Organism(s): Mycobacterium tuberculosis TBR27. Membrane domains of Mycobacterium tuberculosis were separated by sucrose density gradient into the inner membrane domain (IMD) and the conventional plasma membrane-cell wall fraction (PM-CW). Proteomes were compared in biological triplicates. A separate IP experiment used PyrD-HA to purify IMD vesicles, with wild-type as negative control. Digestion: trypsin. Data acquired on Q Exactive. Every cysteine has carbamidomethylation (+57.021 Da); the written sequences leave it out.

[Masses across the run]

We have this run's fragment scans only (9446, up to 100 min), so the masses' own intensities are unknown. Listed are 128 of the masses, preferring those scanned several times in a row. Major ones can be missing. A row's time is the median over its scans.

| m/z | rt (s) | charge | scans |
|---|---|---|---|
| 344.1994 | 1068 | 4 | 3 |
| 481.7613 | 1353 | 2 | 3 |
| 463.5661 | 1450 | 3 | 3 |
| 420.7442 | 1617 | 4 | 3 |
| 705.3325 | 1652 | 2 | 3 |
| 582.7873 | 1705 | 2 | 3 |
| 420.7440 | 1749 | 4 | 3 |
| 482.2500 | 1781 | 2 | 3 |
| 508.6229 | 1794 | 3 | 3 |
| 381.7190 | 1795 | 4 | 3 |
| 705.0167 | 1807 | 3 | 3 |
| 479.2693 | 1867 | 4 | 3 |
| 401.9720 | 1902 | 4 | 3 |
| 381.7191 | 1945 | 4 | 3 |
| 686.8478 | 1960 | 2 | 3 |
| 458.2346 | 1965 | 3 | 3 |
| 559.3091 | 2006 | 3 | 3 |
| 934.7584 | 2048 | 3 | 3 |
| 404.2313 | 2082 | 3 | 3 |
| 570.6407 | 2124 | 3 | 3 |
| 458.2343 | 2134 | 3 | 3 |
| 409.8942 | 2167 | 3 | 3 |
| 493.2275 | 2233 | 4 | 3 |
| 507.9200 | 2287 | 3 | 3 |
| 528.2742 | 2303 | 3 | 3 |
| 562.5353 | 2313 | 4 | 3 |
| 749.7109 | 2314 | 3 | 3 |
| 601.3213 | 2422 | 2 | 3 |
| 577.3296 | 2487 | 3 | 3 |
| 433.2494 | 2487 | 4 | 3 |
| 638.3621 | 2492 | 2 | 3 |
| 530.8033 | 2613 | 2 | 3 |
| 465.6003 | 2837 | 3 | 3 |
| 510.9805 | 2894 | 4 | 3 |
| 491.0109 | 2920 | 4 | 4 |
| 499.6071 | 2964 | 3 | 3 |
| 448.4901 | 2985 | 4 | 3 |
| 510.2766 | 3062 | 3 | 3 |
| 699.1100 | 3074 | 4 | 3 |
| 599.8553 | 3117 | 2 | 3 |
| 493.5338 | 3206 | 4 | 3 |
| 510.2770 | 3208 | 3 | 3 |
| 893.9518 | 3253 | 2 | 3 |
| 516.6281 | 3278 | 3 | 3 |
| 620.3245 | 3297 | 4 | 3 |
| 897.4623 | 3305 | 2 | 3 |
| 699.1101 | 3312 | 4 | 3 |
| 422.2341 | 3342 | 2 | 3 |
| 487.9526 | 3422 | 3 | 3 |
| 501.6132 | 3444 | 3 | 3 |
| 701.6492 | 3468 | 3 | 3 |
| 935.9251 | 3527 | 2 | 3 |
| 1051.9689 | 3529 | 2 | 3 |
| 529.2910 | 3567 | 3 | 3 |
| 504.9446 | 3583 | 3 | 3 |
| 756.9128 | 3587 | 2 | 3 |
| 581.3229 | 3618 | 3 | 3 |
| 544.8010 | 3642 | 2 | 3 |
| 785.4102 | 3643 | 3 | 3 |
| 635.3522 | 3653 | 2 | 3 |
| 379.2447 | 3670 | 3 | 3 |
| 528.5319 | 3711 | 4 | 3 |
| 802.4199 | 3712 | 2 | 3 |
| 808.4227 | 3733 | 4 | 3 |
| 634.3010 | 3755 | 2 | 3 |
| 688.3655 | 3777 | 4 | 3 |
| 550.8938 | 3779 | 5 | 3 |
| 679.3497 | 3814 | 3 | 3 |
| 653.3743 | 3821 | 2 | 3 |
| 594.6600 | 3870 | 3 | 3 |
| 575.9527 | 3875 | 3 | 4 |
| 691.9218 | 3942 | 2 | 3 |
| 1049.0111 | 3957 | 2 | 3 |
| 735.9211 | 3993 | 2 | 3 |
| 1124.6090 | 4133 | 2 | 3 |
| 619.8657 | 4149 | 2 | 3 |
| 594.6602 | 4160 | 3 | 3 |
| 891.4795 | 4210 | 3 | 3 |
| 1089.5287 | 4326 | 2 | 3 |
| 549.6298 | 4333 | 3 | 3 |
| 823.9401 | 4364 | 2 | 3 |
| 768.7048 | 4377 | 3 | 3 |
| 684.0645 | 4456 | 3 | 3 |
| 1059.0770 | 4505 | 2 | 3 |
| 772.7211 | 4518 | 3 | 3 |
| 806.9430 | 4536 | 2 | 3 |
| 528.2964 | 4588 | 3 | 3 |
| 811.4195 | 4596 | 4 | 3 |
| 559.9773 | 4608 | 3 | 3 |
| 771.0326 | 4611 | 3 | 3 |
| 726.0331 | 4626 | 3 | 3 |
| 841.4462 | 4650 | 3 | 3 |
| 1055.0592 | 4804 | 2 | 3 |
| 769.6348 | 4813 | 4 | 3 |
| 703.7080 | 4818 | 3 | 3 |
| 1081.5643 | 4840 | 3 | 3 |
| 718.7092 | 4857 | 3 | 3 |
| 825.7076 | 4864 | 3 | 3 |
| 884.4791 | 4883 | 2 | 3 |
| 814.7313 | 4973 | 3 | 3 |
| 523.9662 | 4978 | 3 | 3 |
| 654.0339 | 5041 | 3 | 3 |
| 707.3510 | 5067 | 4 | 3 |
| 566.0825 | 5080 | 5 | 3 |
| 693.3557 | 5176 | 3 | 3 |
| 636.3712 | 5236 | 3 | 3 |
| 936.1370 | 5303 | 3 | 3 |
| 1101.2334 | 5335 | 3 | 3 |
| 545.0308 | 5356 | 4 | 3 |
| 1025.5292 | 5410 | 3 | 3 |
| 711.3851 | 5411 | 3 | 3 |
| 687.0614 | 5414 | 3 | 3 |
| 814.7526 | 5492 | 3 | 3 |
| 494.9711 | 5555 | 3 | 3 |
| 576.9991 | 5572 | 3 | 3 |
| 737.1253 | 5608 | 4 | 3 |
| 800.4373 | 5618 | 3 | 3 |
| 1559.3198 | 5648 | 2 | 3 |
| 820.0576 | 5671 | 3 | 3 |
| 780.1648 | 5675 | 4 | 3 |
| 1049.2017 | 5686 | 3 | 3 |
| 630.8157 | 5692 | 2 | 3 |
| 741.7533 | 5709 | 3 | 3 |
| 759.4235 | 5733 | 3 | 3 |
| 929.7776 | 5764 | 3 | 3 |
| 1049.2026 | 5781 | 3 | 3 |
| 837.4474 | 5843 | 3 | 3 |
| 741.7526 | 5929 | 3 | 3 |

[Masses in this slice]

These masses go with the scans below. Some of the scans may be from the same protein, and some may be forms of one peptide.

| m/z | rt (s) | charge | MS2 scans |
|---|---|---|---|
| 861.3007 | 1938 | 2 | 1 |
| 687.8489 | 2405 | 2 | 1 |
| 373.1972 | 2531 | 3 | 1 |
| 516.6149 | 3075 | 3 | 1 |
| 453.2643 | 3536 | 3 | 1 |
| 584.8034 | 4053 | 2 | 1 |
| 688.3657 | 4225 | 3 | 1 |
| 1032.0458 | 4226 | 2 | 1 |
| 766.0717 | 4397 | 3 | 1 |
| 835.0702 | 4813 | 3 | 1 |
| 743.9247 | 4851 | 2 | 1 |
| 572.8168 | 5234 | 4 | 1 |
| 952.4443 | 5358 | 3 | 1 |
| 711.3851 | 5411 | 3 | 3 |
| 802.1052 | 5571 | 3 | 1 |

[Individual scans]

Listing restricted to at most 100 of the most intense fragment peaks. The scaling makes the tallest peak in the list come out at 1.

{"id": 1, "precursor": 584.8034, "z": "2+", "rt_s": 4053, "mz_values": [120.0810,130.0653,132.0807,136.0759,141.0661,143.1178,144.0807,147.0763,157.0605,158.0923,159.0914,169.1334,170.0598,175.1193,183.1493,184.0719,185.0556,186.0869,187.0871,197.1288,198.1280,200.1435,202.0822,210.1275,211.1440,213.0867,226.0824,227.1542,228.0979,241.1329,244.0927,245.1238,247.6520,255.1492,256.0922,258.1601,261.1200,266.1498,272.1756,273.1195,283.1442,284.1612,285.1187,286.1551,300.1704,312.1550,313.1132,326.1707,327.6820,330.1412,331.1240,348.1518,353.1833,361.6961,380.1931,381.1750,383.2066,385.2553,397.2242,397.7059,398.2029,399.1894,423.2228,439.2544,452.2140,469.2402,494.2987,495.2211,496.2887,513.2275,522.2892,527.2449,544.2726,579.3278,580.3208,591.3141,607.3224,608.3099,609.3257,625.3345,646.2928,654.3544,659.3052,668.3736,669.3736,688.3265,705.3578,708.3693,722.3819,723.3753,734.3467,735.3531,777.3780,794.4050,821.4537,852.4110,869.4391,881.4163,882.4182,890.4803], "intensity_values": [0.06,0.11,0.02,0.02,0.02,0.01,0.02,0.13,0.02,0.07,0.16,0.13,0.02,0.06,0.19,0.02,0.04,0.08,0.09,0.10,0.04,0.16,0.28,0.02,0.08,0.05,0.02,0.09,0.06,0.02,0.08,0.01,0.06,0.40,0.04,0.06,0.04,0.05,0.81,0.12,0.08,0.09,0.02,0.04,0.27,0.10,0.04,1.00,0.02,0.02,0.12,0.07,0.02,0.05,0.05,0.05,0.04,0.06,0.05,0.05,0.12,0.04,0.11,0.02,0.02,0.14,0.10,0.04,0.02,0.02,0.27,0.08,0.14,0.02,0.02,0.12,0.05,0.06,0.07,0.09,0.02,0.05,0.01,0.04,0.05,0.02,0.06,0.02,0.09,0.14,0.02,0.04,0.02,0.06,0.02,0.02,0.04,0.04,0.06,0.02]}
Marked peaks: y2 +AG (147.0763), y3 +N (261.1200), y4 +S (348.1518), y6 +PV (544.2726), y7 +D (659.3052), y9 +PI (869.4391), b2 +WL (300.1704), b3 +P (397.2242), b5 +ID (625.3345), b6 +P (722.3819), b7 +V (821.4537), y3-NH3 (244.0927), y4-H2O (330.1412), y4-NH3 (331.1240), y6-NH3 (527.2449), y9-NH3 (852.4110), b5-H2O (607.3224), b8-H2O (890.4803), a2 (272.1756), int. PVS-H2O (266.1498), int. SNA (273.1195), int. PVS (284.1612), int. DPV (312.1550), int. PID (326.1707), int. PVSN (398.2029), int. DPVS (399.1894), int. PIDP (423.2228), int. LPID (439.2544), int. PVSNA (469.2402), int. PIDPV (522.2892), int. PIDPVS (609.3257), immonium W (159.0914)
Suggested sequence: WLPIDPVSNAG
Probability: 99%
Next best: none

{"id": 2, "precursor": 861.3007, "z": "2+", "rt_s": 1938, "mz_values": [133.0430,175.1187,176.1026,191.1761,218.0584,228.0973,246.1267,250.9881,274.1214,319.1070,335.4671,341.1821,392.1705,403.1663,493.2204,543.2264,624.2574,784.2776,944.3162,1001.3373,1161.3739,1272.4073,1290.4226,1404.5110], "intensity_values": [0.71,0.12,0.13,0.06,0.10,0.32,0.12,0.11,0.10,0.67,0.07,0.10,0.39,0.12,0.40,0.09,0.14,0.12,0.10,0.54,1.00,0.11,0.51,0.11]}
Marked peaks: y1 +R (175.1187), y3 +GC (392.1705), y4 +T (493.2204), y5 +M (624.2574), y6 +C (784.2776), y7 +C (944.3162), y8 +G (1001.3373), y9 +C (1161.3739), y10 +E (1290.4226), b3 +TGC (319.1070), y10-H2O (1272.4073), b5-H2O (543.2264), int. GC (218.0584), int. CL-CO (246.1267), int. CL (274.1214), int. CLE (403.1663), immonium C(cam) (133.0430)
Suggested sequence: TGCLECGCCMTGCR
Probability: 99%
Next best: none

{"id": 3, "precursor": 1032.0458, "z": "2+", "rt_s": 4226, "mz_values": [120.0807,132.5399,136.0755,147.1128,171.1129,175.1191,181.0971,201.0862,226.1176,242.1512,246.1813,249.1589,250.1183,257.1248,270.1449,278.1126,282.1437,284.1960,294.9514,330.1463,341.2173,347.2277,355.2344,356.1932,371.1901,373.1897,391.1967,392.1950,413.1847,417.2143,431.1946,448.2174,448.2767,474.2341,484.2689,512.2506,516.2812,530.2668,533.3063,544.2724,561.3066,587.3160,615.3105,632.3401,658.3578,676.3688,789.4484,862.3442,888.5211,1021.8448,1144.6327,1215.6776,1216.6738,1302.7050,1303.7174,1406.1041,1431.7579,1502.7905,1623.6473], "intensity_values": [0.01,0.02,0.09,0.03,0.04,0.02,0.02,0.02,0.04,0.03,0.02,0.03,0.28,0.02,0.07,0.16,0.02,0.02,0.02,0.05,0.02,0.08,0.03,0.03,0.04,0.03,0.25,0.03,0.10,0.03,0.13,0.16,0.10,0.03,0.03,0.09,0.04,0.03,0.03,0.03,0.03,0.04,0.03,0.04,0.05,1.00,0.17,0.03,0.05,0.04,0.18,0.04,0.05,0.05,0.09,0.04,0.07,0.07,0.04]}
Marked peaks: y1 +K (147.1128), y2 +V (246.1813), y3 +T (347.2277), y4 +T (448.2767), y6 +PM (676.3688), y7 +I (789.4484), y8 +V (888.5211), y11 +GAQ (1144.6327), y12 +A (1215.6776), y13 +S (1302.7050), y14 +E (1431.7579), y15 +A (1502.7905), b2 +NY (278.1126), b3 +L (391.1967), b4 +G (448.2174), b5 +L (561.3066), b6 +A (632.3401), y6-H2O (658.3578), b3-H2O (373.1897), b4-NH3 (431.1946), b5-NH3 (544.2724), b6-NH3 (615.3105), a2 (250.1183), a5 (533.3063), int. LG (171.1129), int. AE (201.0862), int. GLA (242.1512), int. GAQ (257.1248), int. LGL (284.1960), int. PMT (330.1463), int. QVI (341.2173), int. LGLA (355.2344), int. GAQV (356.1932), int. GLAE (371.1901), int. PMTTV (530.2668), immonium Y (136.0755), b3 isotope (392.1950), y12 isotope (1216.6738)
Suggested sequence: NYLGLAESAGAQVIPMTTVK
Probability: 99%
Next best: none

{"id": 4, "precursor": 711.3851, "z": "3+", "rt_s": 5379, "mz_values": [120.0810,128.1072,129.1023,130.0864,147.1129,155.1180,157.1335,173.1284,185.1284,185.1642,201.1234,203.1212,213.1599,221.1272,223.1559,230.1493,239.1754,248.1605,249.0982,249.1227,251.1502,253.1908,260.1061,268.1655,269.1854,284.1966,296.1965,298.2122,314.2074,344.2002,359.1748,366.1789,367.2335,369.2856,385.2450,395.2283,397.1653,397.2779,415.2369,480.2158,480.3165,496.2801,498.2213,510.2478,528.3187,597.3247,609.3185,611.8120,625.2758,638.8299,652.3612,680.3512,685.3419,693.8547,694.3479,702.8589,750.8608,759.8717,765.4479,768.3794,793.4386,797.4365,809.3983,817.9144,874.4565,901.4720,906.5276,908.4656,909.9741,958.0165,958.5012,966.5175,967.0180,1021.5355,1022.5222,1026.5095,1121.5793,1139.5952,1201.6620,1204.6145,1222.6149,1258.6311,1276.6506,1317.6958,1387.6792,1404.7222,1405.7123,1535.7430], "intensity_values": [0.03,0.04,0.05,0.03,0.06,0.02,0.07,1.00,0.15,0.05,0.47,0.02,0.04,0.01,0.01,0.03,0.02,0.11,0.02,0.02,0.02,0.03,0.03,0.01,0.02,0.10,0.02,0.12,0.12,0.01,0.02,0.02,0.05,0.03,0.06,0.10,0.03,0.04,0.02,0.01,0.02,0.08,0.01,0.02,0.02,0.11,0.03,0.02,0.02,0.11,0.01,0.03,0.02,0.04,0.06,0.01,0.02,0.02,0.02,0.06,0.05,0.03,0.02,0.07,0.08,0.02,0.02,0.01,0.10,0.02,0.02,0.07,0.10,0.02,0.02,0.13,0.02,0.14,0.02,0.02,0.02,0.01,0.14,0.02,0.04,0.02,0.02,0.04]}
Marked peaks: y1 +K (147.1129), y2 +T (248.1605), y3 +F (395.2283), y4 +T (496.2801), y5 +T (597.3247), y7 +SI (797.4365), y9 +DN (1026.5095), y10 +L (1139.5952), y11 +H (1276.6506), y11^2+ (638.8299), y12 +Q (1404.7222), y12^2+ (702.8589), y13 +M (1535.7430), y13^2+ (768.3794), y14^2+ +V (817.9144), y15^2+ +L (874.4565), y16^2+ +A (909.9741), y17^2+ +I (966.5175), b2 +TV (201.1234), b3 +I (314.2074), b4 +A (385.2450), y1-H2O (129.1023), y1-NH3 (130.0864), y2-H2O (230.1493), y10-H2O (1121.5793), y11-H2O (1258.6311), y12-NH3 (1387.6792), y12-H2O^2+ (693.8547), y12-NH3^2+ (694.3479), y13-NH3^2+ (759.8717), y14-NH3^2+ (809.3983), b3-H2O (296.1965), b4-H2O (367.2335), b5-H2O (480.3165), b12-H2O (1317.6958), b13-NH3 (1405.7123), a2 (173.1284), int. IA-CO (157.1335), int. IA (185.1284), int. VI-CO (185.1642), int. VI (213.1599), int. TF-CO (221.1272), int. HL-CO (223.1559), int. TF (249.1227), int. HL (251.1502), int. MQ (260.1061), int. VIA (284.1966), int. IAL (298.2122), int. LVM (344.2002), int. VMQ (359.1748), int. HLD (366.1789), int. MQH (397.1653), int. VIAL (397.2779), int. ALVM (415.2369), int. HLDN (480.2158), int. MQHL (510.2478), immonium F (120.0810), y17^2+ isotope (967.0180)
Suggested sequence: TVIALVMQHLDNSITTFTK
Probability: 99%
Next best: none

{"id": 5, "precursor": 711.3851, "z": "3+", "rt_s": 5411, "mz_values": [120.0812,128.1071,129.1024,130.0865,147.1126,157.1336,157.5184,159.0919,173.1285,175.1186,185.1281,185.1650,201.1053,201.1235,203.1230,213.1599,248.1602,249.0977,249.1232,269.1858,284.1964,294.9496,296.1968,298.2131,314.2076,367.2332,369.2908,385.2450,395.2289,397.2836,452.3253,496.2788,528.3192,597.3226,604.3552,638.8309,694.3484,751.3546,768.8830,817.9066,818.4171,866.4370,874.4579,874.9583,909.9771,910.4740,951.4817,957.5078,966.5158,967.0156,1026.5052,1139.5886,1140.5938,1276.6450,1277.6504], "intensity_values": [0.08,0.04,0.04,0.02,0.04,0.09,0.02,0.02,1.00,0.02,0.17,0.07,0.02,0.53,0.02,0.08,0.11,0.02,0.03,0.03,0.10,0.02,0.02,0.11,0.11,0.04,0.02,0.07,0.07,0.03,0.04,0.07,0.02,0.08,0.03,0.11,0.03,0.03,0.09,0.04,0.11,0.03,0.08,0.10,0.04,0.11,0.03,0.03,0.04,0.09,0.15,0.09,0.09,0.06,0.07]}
The same precursor as scan 4. The peaks in common include that scan's y9, y10, y11, y11^2+, y14^2+, y15^2+, y16^2+ and y17^2+.
Marked peaks: y1 +K (147.1126), y2 +T (248.1602), y3 +F (395.2289), y4 +T (496.2788), y5 +T (597.3226), y9 (1026.5052), y10 +L (1139.5886), y11 +H (1276.6450), y11^2+ (638.8309), y14^2+ +VMQ (817.9066), y15^2+ +L (874.4579), y16^2+ +A (909.9771), y17^2+ +I (966.5158), b2 +TV (201.1235), b3 +I (314.2076), b4 +A (385.2450), y1-H2O (129.1024), y1-NH3 (130.0865), y12-NH3^2+ (694.3484), y17-H2O^2+ (957.5078), b3-H2O (296.1968), b4-H2O (367.2332), a2 (173.1285), int. IA-CO (157.1336), int. IA (185.1281), int. VI-CO (185.1650), int. VI (213.1599), int. TF (249.1232), int. VIA (284.1964), int. IAL (298.2131), int. VIAL (397.2836), immonium F (120.0812), y15^2+ isotope (874.9583), y17^2+ isotope (967.0156), y10 isotope (1140.5938), y11 isotope (1277.6504)
Suggested sequence: TVIALVMQHLDNSITTFTK
Probability: 99%
Next best: none

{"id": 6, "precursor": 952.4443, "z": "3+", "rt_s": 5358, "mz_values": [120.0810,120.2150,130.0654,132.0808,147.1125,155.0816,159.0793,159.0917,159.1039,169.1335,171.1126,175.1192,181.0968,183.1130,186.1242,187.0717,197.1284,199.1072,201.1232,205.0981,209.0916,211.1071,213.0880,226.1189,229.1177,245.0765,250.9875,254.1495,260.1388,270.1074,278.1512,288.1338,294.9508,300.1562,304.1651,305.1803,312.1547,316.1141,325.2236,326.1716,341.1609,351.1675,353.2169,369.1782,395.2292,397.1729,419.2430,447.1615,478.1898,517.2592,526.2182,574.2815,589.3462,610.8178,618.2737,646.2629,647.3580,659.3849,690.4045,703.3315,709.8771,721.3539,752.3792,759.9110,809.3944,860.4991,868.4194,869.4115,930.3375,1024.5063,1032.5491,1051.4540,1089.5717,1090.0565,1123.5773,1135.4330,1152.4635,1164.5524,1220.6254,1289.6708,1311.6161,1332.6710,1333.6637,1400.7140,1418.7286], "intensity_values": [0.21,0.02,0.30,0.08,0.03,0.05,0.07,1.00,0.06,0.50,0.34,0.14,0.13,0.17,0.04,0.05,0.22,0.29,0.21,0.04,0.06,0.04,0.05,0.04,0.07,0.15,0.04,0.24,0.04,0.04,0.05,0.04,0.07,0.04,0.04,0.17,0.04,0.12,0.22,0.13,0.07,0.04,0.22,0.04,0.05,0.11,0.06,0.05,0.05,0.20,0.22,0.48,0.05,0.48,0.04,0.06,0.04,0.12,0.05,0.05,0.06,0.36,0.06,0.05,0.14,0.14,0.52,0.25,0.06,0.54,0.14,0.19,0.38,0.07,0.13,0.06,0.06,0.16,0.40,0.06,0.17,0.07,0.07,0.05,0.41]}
Marked peaks: y1 +K (147.1125), y3 +GT (305.1803), y5 +PD (517.2592), y6 +G (574.2815), y7 +F (721.3539), y8 +F (868.4194), y10 +GV (1024.5063), y11 +V (1123.5773), y12 +P (1220.6254), y12^2+ (610.8178), y14 +PT (1418.7286), b2 +EV (229.1177), b3 +A (300.1562), y14-H2O (1400.7140), b2-H2O (211.1071), b4-H2O (397.1729), b5-H2O (526.2182), a2 (201.1232), int. GP (155.0816), int. GT (159.0793), int. VP-CO (169.1335), int. VA (171.1126), int. PT-H2O (181.0968), int. AD (187.0717), int. VP (197.1284), int. PT (199.1072), int. GF (205.0981), int. PD (213.0880), int. DE (245.0765), int. PVG (254.1495), int. TW-CO (260.1388), int. GPD (270.1074), int. TW (288.1338), int. GVF (304.1651), int. ADE (316.1141), int. PVGV (353.2169), int. VPTP (395.2292), int. PVGVFF (647.3580), immonium F (120.0810), immonium W (159.0917), y8 isotope (869.4115)
Suggested sequence: EVADEMGFGDTWVPTPVGVFFGPDGTK
Probability: 99%
Next best: none

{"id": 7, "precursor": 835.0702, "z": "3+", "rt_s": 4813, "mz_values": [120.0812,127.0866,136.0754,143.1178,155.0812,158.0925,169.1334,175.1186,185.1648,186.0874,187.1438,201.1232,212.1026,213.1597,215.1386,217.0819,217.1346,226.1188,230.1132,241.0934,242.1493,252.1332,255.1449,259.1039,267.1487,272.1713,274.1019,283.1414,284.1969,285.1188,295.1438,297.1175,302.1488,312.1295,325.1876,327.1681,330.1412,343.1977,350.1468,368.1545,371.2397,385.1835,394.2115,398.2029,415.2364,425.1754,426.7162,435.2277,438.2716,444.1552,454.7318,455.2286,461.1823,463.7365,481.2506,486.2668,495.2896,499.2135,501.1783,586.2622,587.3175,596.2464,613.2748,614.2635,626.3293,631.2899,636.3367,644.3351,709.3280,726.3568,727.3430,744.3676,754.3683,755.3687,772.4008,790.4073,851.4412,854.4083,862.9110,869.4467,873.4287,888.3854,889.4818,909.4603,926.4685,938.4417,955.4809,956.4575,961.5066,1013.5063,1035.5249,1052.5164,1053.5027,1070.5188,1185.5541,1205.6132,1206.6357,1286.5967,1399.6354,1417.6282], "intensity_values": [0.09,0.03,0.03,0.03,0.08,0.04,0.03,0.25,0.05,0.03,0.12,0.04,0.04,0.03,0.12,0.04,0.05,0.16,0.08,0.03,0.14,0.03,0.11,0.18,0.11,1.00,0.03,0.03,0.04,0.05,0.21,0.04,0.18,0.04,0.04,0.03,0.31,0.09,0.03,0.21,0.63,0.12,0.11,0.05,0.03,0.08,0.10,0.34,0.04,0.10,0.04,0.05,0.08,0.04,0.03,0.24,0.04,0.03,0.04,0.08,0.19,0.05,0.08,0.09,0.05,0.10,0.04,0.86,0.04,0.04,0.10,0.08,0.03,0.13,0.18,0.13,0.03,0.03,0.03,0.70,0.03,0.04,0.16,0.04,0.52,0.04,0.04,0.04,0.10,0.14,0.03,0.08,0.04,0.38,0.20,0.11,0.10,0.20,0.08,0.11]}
Marked peaks: y1 +R (175.1186), y2 +P (272.1713), y3 +V (371.2397), y4 +D (486.2668), y5 +T (587.3175), y6 +G (644.3351), y7 +Q (772.4008), y8 +P (869.4467), y8^2+ (435.2277), y9 +G (926.4685), y9^2+ (463.7365), y10 +S (1013.5063), y11 +G (1070.5188), y12 +D (1185.5541), y13 +T (1286.5967), y14 +M (1417.6282), y14^2+ (709.3280), b3 +GSN (259.1039), b4 +A (330.1412), b5 +M (461.1823), b7 +GL (631.2899), b8 +L (744.3676), y1-NH3 (158.0925), y2-NH3 (255.1449), y6-H2O (626.3293), y7-NH3 (755.3687), y8-H2O (851.4412), y8-NH3^2+ (426.7162), y9-H2O^2+ (454.7318), y9-NH3^2+ (455.2286), y11-H2O (1052.5164), y11-NH3 (1053.5027), y14-H2O (1399.6354), b3-H2O (241.0934), b4-H2O (312.1295), b5-NH3 (444.1552), b6-NH3 (501.1783), b7-H2O (613.2748), b7-NH3 (614.2635), b8-H2O (726.3568), b8-NH3 (727.3430), b9-H2O (854.4083), b10-NH3 (956.4575), a4 (302.1488), int. GP-CO (127.0866), int. GP (155.0812), int. NA (186.0874), int. TL-CO (187.1438), int. QT-H2O (212.1026), int. TL (215.1386), int. TD (217.0819), int. PQ (226.1188), int. QT (230.1132), int. LQ (242.1493), int. TDG (274.1019), int. GPQ (283.1414), int. GLL (284.1969), int. LQT-H2O (325.1876), int. LQT (343.1977), int. MGLL (415.2364), int. PQGTD (499.2135)
Suggested sequence: GSNAMGLLQTLMTDGSGPQGTDVPR
Probability: 99%
Next best: none

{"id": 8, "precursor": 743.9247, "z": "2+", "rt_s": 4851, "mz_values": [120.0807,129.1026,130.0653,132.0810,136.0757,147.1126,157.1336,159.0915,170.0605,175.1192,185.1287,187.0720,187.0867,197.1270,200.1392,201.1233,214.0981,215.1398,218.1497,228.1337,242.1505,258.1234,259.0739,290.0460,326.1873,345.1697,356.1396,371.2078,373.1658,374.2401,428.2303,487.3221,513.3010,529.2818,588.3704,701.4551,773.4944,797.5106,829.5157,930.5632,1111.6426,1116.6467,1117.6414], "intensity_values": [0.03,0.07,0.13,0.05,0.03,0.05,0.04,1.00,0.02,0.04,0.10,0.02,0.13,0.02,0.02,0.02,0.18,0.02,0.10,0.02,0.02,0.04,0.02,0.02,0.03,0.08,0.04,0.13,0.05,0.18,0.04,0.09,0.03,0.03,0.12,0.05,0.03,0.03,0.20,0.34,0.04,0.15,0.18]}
Marked peaks: y1 +K (147.1126), y2 +A (218.1497), y4 +GV (374.2401), y5 +L (487.3221), y6 +T (588.3704), y7 +L (701.4551), y9 +GA (829.5157), y10 +T (930.5632), y11 +W (1116.6467), b2 +LA (185.1287), b3 +W (371.2078), y1-H2O (129.1026), y2-H2O (200.1392), y2-NH3 (201.1233), a2 (157.1336), int. LT-H2O (197.1270), int. LT (215.1398), int. GVA (228.1337), int. GAL (242.1505), int. AW (258.1234), int. WW-CO (345.1697), int. WW (373.1658), immonium W (159.0915), y11 isotope (1117.6414)
Suggested sequence: LAWWTGALTLGVAK
Probability: 99%
Next best: none

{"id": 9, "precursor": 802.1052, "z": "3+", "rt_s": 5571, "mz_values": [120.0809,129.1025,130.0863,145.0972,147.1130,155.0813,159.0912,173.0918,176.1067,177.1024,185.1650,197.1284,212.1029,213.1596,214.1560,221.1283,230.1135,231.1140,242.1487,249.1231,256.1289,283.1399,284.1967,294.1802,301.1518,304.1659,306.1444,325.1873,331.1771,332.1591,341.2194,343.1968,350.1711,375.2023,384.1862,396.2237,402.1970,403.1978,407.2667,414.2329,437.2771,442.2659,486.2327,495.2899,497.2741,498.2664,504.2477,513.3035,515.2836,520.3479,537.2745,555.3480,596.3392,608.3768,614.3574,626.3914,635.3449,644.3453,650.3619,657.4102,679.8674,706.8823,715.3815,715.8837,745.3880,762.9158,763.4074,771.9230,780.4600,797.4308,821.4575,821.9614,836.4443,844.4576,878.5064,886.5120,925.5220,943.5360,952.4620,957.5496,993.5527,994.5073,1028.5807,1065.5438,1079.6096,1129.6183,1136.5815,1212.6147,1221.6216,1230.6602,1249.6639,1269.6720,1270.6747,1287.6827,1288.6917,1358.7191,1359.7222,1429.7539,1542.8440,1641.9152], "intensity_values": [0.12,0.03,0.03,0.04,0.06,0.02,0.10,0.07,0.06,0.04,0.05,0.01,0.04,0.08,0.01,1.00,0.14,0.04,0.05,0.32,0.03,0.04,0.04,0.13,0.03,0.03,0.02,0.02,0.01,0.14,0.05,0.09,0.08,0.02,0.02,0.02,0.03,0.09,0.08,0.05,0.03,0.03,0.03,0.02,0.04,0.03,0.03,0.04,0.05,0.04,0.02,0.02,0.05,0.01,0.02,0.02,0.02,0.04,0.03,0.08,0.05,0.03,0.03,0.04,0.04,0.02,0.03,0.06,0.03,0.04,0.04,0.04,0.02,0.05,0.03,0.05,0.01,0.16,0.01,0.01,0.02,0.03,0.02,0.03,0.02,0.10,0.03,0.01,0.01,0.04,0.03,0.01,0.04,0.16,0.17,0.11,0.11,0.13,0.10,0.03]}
Marked peaks: y1 +K (147.1130), y2 +F (294.1802), y3 +L (407.2667), y4 +L (520.3479), y5 +H (657.4102), y7 +TQ (886.5120), y8 +G (943.5360), y9 +W (1129.6183), y10 +T (1230.6602), y11 +G (1287.6827), y11^2+ (644.3453), y12 +A (1358.7191), y12^2+ (679.8674), y13 +A (1429.7539), y13^2+ (715.3815), y14 +L (1542.8440), y14^2+ (771.9230), y15 +V (1641.9152), y15^2+ (821.4575), b2 +TF (249.1231), b3 +T (350.1711), b7 (763.4074), y1-H2O (129.1025), y1-NH3 (130.0863), y8-H2O (925.5220), y11-H2O (1269.6720), y11-H2O^2+ (635.3449), y14-H2O^2+ (762.9158), b2-H2O (231.1140), b3-H2O (332.1591), b4-H2O (403.1978), b5-H2O (504.2477), b7-H2O (745.3880), b8-H2O (844.4576), b9-H2O (957.5496), b10-H2O (1028.5807), a2 (221.1283), int. TA-CO (145.0972), int. TA-H2O (155.0813), int. TA (173.0918), int. LV-CO (185.1650), int. TQ-H2O (212.1029), int. LV (213.1596), int. QL-CO (214.1560), int. TQ (230.1135), int. QL (242.1487), int. ATQ-H2O (283.1399), int. VLA (284.1967), int. ATQ (301.1518), int. TQL-H2O (325.1873), int. QLV (341.2194), int. TQL (343.1968), int. TATQ (402.1970), int. ATQL (414.2329), int. TQLV (442.2659), immonium F (120.0809), immonium W (159.0912), y13^2+ isotope (715.8837), y15^2+ isotope (821.9614), y11 isotope (1288.6917), y12 isotope (1359.7222)
Suggested sequence: TFTATQLVLAAGTWGTQHLLFK
Probability: 99%
Next best: none

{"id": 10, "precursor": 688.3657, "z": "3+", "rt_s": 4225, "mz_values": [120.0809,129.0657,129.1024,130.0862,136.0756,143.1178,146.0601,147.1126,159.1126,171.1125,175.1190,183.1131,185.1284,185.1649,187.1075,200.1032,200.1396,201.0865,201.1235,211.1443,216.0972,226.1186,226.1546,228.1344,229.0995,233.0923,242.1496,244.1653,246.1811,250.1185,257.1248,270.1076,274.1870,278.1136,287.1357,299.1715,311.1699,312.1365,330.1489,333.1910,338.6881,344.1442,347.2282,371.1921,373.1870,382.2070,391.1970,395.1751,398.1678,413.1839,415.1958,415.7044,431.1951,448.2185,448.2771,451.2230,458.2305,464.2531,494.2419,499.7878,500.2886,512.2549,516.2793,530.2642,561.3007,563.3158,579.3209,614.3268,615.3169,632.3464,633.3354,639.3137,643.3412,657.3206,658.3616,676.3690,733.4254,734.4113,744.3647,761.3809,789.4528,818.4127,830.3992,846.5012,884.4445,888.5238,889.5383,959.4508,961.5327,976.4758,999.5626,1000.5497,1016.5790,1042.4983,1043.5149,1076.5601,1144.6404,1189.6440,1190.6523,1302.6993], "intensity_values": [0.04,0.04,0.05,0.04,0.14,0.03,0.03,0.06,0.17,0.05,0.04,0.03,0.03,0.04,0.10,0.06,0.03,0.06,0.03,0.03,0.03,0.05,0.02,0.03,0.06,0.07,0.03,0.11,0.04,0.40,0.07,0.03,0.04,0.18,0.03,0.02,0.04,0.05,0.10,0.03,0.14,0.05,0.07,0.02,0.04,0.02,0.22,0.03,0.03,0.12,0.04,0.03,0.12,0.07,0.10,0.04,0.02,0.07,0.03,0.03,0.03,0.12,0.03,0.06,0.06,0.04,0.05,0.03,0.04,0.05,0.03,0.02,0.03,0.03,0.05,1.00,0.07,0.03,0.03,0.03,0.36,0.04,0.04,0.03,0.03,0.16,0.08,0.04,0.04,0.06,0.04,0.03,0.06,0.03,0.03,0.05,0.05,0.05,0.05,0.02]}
Same neutral mass as scan 3, at another charge and at about the same time. Recurring here: scan 3's y2, y3, y4, y6, y7, y8, y11 and y13.
Marked peaks: y1 +K (147.1126), y2 +V (246.1811), y3 +T (347.2282), y4 +T (448.2771), y5 +M (579.3209), y6 +P (676.3690), y6^2+ (338.6881), y7 +I (789.4528), y8 +V (888.5238), y9 +Q (1016.5790), y11 +GA (1144.6404), y13 +SA (1302.6993), b2 +NY (278.1136), b3 +L (391.1970), b4 +G (448.2185), b5 +L (561.3007), b7 +AE (761.3809), b10 +SAG (976.4758), y1-H2O (129.1024), y1-NH3 (130.0862), y6-H2O (658.3616), y9-NH3 (999.5626), y9-H2O^2+ (499.7878), y13-NH3^2+ (643.3412), b3-H2O (373.1870), b4-NH3 (431.1951), b6-H2O (614.3268), b6-NH3 (615.3169), b8-H2O (830.3992), b10-NH3 (959.4508), a2 (250.1185), int. AG (129.0657), int. LG-CO (143.1178), int. LG (171.1125), int. TV-H2O (183.1131), int. LA (185.1284), int. AQ (200.1032), int. QV-CO (200.1396), int. AE (201.0865), int. TV (201.1235), int. IP (211.1443), int. SAG (216.0972), int. QV (228.1344), int. PM (229.0995), int. MT (233.0923), int. GLA (242.1496), int. GAQ (257.1248), int. SAGA (287.1357), int. AQV (299.1715), int. PMT-H2O (312.1365), int. PMT (330.1489), int. GLAE (371.1921), int. PMTTV (530.2642), immonium Y (136.0756), y9-H2O^2+ isotope (500.2886), y8 isotope (889.5383), y9-NH3 isotope (1000.5497)
Suggested sequence: NYLGLAESAGAQVIPMTTVK
Probability: 99%
Next best: none

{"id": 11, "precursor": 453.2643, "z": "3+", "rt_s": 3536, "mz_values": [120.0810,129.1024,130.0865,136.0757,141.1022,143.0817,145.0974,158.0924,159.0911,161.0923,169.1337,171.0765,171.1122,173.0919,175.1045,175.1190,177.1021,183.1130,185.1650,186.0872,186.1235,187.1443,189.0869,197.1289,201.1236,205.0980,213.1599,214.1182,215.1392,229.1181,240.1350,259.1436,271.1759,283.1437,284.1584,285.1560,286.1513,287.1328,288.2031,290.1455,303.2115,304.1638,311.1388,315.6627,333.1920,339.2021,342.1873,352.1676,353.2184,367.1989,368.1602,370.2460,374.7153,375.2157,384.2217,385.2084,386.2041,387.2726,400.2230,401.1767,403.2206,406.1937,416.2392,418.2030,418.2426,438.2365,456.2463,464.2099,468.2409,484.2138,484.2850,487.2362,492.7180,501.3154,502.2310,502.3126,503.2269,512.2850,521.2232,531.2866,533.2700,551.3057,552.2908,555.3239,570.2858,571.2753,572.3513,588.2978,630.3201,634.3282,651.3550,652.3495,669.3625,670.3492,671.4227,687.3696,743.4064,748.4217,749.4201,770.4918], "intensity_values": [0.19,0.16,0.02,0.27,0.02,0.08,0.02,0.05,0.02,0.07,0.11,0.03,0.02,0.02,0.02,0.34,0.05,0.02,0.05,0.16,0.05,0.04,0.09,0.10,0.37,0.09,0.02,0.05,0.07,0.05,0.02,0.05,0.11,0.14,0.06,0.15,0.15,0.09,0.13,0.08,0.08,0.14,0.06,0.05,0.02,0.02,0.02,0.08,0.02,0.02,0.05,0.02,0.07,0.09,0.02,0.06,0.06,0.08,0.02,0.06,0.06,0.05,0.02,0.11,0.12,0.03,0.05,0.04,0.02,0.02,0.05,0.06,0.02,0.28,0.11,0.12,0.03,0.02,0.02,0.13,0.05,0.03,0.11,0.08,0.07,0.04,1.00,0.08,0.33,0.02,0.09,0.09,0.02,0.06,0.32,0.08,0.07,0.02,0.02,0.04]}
Marked peaks: y1 +R (175.1190), y2 +I (288.2031), y3 +V (387.2726), y4 +N (501.3154), y5 +A (572.3513), y6 +V (671.4227), y7 +V (770.4918), b2 +ST (189.0869), b4 +LT (403.2206), b6 +AN (588.2978), b7 +V (687.3696), y1-NH3 (158.0924), y2-NH3 (271.1759), y3-NH3 (370.2460), y4-NH3 (484.2850), y5-NH3 (555.3239), b2-H2O (171.0765), b3-H2O (284.1584), b4-H2O (385.2084), b5-H2O (456.2463), b6-H2O (570.2858), b6-NH3 (571.2753), b7-H2O (669.3625), b7-NH3 (670.3492), a2 (161.0923), int. ANV (285.1560), int. TAN (287.1328), int. ANVV (384.2217), int. TANV (386.2041), int. LTAN (400.2230), y4 isotope (502.3126)
Suggested sequence: STLTANVVANVIR
Probability: 99%
Next best: none

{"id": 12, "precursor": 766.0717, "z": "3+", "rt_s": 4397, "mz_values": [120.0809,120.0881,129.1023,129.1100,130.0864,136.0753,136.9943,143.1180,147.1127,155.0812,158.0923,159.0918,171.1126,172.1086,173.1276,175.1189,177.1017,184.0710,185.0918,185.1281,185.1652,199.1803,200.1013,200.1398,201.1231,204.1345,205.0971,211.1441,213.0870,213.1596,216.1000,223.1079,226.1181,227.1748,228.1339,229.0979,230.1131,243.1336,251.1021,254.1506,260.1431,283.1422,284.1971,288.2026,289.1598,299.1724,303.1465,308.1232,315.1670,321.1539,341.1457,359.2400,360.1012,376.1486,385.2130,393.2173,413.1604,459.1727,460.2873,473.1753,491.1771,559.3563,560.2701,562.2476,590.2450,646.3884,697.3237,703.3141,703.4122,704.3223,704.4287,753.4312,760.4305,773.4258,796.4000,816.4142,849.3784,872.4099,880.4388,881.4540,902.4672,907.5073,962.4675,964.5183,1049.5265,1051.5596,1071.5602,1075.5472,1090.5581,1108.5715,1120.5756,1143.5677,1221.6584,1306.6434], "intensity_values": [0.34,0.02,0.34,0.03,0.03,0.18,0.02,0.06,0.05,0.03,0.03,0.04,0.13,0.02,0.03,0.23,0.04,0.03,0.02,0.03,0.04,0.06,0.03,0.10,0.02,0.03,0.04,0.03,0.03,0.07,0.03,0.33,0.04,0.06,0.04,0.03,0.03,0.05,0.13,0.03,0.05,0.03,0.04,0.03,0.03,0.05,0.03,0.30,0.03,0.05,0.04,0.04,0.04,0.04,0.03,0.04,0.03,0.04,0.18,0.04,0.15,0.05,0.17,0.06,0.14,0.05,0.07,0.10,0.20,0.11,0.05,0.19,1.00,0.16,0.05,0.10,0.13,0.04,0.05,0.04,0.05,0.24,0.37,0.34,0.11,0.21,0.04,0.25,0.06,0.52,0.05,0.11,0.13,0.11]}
Marked peaks: y1 +R (175.1189), y2 +L (288.2026), y3 +A (359.2400), y4 +T (460.2873), y5 +V (559.3563), y6 +S (646.3884), y7 +G (703.4122), y8 +G (760.4305), y9 +F (907.5073), y10 +G (964.5183), y11 +S (1051.5596), y12 +G (1108.5715), y13 +I (1221.6584), b2 +MK (260.1431), b7 (849.3784), b8 +L (962.4675), b9 +I (1075.5472), y1-NH3 (158.0923), y12-H2O (1090.5581), int. IG-CO (143.1180), int. IG (171.1126), int. VT-CO (173.1276), int. GF-CO (177.1017), int. PD-CO (185.0918), int. AL (185.1281), int. VL-CO (185.1652), int. LI-CO (199.1803), int. VT (201.1231), int. GF (205.0971), int. PD (213.0870), int. VL (213.1596), int. LI (227.1748), int. IIG (284.1971), int. IGSG (315.1670), int. PDY (376.1486), int. PDYD (491.1771), int. PDYDV (590.2450), immonium F (120.0809), immonium R (129.1100), immonium Y (136.0753)
Suggested sequence: MKPDYDVLIIGSGFGGSVTALR
Probability: 99%
Next best: none

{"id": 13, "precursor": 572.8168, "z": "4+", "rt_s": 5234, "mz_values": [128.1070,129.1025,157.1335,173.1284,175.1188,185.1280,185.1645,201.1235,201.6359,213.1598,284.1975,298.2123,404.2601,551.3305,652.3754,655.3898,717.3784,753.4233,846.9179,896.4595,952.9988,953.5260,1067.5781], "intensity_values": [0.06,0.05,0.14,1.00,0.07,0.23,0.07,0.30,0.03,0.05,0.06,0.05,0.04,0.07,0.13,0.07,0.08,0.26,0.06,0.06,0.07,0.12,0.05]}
Compared with scan 4, the neutral mass is about 156.10 Da heavier. Recurring here: scan 4's b2. Shifted by that mass: scan 4's y2 to 404.2601 (y3 here), y3 to 551.3305 (y4 here), y4 to 652.3754 (y5 here), y5 to 753.4233 (y6 here), y7 to 953.5260 (y8 here).
Marked peaks: y1 +R (175.1188), y3 +TK (404.2601), y4 +F (551.3305), y5 +T (652.3754), y6 +T (753.4233), y8 +SI (953.5260), y9 +N (1067.5781), b2 +TV (201.1235), a2 (173.1284), int. IA-CO (157.1335), int. IA (185.1280), int. VI-CO (185.1645), int. VI (213.1598), int. VIA (284.1975), int. IAL (298.2123)
Suggested sequence: TVIALVMQHLDNSITTFTKR
Probability: 90%
Next best: none

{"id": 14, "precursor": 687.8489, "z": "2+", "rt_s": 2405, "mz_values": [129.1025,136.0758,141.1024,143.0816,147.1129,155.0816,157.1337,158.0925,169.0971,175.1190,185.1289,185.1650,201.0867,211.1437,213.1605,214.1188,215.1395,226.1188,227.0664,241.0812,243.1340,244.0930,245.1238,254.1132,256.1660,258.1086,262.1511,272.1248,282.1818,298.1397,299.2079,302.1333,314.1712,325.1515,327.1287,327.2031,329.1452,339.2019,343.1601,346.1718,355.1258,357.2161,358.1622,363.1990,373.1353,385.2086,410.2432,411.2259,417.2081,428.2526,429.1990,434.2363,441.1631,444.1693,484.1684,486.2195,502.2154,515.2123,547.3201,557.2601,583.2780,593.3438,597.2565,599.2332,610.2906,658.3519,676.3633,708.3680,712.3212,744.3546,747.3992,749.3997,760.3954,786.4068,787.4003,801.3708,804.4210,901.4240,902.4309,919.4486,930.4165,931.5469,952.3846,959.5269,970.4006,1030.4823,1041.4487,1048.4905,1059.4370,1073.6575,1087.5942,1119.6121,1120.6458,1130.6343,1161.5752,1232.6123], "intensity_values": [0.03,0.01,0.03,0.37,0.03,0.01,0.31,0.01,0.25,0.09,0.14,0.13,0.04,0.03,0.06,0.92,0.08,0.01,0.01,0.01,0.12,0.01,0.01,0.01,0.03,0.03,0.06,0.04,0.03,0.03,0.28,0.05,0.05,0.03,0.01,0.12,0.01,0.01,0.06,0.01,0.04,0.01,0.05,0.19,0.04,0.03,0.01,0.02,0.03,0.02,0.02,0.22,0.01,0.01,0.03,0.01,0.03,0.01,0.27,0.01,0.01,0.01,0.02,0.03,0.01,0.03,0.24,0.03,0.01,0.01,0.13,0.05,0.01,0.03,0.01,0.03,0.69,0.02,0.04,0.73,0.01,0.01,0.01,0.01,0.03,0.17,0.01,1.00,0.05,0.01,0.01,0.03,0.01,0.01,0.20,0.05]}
Marked peaks: y1 +R (175.1190), y2 +S (262.1511), y3 +T (363.1990), y4 +A (434.2363), y5 +L (547.3201), y6 +E (676.3633), y7 +A (747.3992), y8 +G (804.4210), y9 +D (919.4486), y10 +E (1048.4905), y11 +I (1161.5752), y12 +A (1232.6123), b2 +AA (143.0816), b3 +A (214.1188), b4 +I (327.2031), y1-NH3 (158.0925), y2-NH3 (245.1238), y3-NH3 (346.1718), y4-NH3 (417.2081), y6-H2O (658.3519), y8-H2O (786.4068), y8-NH3 (787.4003), y10-H2O (1030.4823), a4 (299.2079), int. AI-CO (157.1337), int. AI (185.1289), int. AE (201.0867), int. IE-CO (215.1395), int. IE (243.1340), int. DGA (244.0930), int. AAI (256.1660), int. GAE (258.1086), int. AIE (314.1712), int. IED (358.1622), int. EDGA (373.1353), int. AAIE (385.2086), int. AIED (429.1990)
Suggested sequence: AAAIEDGAELATSR
Probability: 99%
Next best: none

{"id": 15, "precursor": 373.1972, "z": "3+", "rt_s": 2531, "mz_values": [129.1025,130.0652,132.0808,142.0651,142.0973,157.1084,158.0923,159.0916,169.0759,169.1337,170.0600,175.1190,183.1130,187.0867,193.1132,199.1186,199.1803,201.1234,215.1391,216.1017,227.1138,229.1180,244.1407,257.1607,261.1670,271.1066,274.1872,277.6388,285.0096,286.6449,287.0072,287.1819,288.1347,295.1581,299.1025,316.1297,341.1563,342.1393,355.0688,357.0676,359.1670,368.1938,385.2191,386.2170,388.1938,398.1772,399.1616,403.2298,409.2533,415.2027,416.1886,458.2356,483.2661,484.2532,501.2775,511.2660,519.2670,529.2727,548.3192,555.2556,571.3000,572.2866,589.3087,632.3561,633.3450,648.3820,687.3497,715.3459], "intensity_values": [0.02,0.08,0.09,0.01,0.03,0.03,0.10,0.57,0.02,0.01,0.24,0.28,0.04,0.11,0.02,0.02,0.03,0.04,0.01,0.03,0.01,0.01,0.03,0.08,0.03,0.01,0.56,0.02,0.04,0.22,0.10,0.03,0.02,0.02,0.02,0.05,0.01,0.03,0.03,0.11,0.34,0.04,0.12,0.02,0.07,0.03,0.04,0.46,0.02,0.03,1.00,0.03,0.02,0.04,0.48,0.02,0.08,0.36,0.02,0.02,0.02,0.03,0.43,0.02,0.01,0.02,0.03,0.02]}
Marked peaks: y1 +R (175.1190), y2 +V (274.1872), y3 +E (403.2298), y4 +W (589.3087), y4^2+ (295.1581), b2 +RS (244.1407), b3 +D (359.1670), b4 +G (416.1886), b5 +L (529.2727), b6 +W (715.3459), y1-H2O (157.1084), y1-NH3 (158.0923), y2-NH3 (257.1607), y3-H2O (385.2191), y3-H2O^2+ (193.1132), y4-H2O (571.3000), y4-NH3 (572.2866), y4-NH3^2+ (286.6449), b2-NH3 (227.1138), b3-H2O (341.1563), b3-NH3 (342.1393), b4-H2O (398.1772), b4-NH3 (399.1616), b5-H2O (511.2660), a4 (388.1938), a5 (501.2775), a6 (687.3497), int. EV-CO (201.1234), int. EV (229.1180), int. WE-CO (288.1347), int. WE (316.1297), int. WEV (415.2027), immonium W (159.0916), y3-H2O isotope (386.2170)
Suggested sequence: RSDGLWEVR
Probability: 99%
Next best: none

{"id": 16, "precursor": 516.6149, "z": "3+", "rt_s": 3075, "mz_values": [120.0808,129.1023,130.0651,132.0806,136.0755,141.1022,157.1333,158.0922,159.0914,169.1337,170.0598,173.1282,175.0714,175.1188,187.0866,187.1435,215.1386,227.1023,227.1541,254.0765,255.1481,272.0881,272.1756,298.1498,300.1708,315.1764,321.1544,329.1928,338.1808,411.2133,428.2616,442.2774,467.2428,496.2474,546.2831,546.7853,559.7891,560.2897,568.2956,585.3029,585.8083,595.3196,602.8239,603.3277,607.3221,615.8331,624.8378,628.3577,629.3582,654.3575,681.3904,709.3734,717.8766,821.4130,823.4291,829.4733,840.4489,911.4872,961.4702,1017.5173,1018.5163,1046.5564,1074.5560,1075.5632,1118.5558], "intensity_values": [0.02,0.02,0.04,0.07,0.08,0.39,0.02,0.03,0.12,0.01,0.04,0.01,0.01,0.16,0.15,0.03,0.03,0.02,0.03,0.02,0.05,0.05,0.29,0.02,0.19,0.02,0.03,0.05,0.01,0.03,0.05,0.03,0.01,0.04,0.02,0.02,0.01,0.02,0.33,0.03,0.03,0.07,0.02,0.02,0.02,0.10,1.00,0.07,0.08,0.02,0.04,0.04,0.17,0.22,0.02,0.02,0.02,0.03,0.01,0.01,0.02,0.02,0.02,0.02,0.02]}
Marked peaks: y1 +R (175.1188), y2 +Y (338.1808), y4 +SA (496.2474), y5 +V (595.3196), y7 +PE (821.4130), y7^2+ (411.2133), y10^2+ +TGR (568.2956), y11^2+ +L (624.8378), y12^2+ +W (717.8766), b2 +LW (300.1708), y1-NH3 (158.0922), y2-NH3 (321.1544), y9-NH3 (1017.5173), y10-NH3 (1118.5558), y11-H2O^2+ (615.8331), a2 (272.1756), int. LT-CO (187.1435), int. LT (215.1386), int. PE (227.1023), int. TGR (315.1764), int. LTGR (428.2616), immonium Y (136.0755), immonium W (159.0914)
Suggested sequence: LWLTGRPEVSAYR
Probability: 99%
Next best: none

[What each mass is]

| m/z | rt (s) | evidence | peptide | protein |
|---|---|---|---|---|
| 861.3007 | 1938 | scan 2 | TGCLECGCCMTGCR | choD |
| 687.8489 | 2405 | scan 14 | AAAIEDGAELATSR | Rv1688 |
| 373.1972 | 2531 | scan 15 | RSDGLWEVR | choD |
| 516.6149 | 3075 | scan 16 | LWLTGRPEVSAYR | Rv1688 |
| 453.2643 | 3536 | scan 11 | STLTANVVANVIR | desA3 |
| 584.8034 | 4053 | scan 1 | WLPIDPVSNAG | choD |
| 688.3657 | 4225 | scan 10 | NYLGLAESAGAQVIPMTTVK | choD |
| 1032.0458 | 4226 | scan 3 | NYLGLAESAGAQVIPMTTVK | choD |
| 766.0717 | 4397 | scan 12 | MKPDYDVLIIGSGFGGSVTALR | choD |
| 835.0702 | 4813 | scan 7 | GSNAMGLLQTLMTDGSGPQGTDVPR | choD |
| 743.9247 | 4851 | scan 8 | LAWWTGALTLGVAK | desA3 |
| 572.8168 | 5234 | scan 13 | TVIALVMQHLDNSITTFTKR | choD |
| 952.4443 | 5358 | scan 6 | EVADEMGFGDTWVPTPVGVFFGPDGTK | choD |
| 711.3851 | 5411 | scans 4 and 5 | TVIALVMQHLDNSITTFTK | choD |
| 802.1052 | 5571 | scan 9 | TFTATQLVLAAGTWGTQHLLFK | choD |

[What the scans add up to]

- Scans 1, 2, 3, 4, 5, 6, 7, 9, 10, 12, 13 and 15: 10 peptides of Cholesterol oxidase (choD, P9WMV9). These scans cover residues 1-22, 144-170, 189-202, 212-231, 236-244, 258-279, 344-368, 396-415 and 568-578 of its 578 residues.
- Scans 8 and 11: 2 peptides of NADPH-dependent stearoyl-CoA 9-desaturase (desA3, P9WNZ3). These scans cover residues 68-81 and 233-245 of its 427 residues.
- Scans 14 and 16: 2 peptides of Putative 3-methyladenine DNA glycosylase (Rv1688, P9WJP7). These scans cover residues 99-112 and 179-191 of its 203 residues.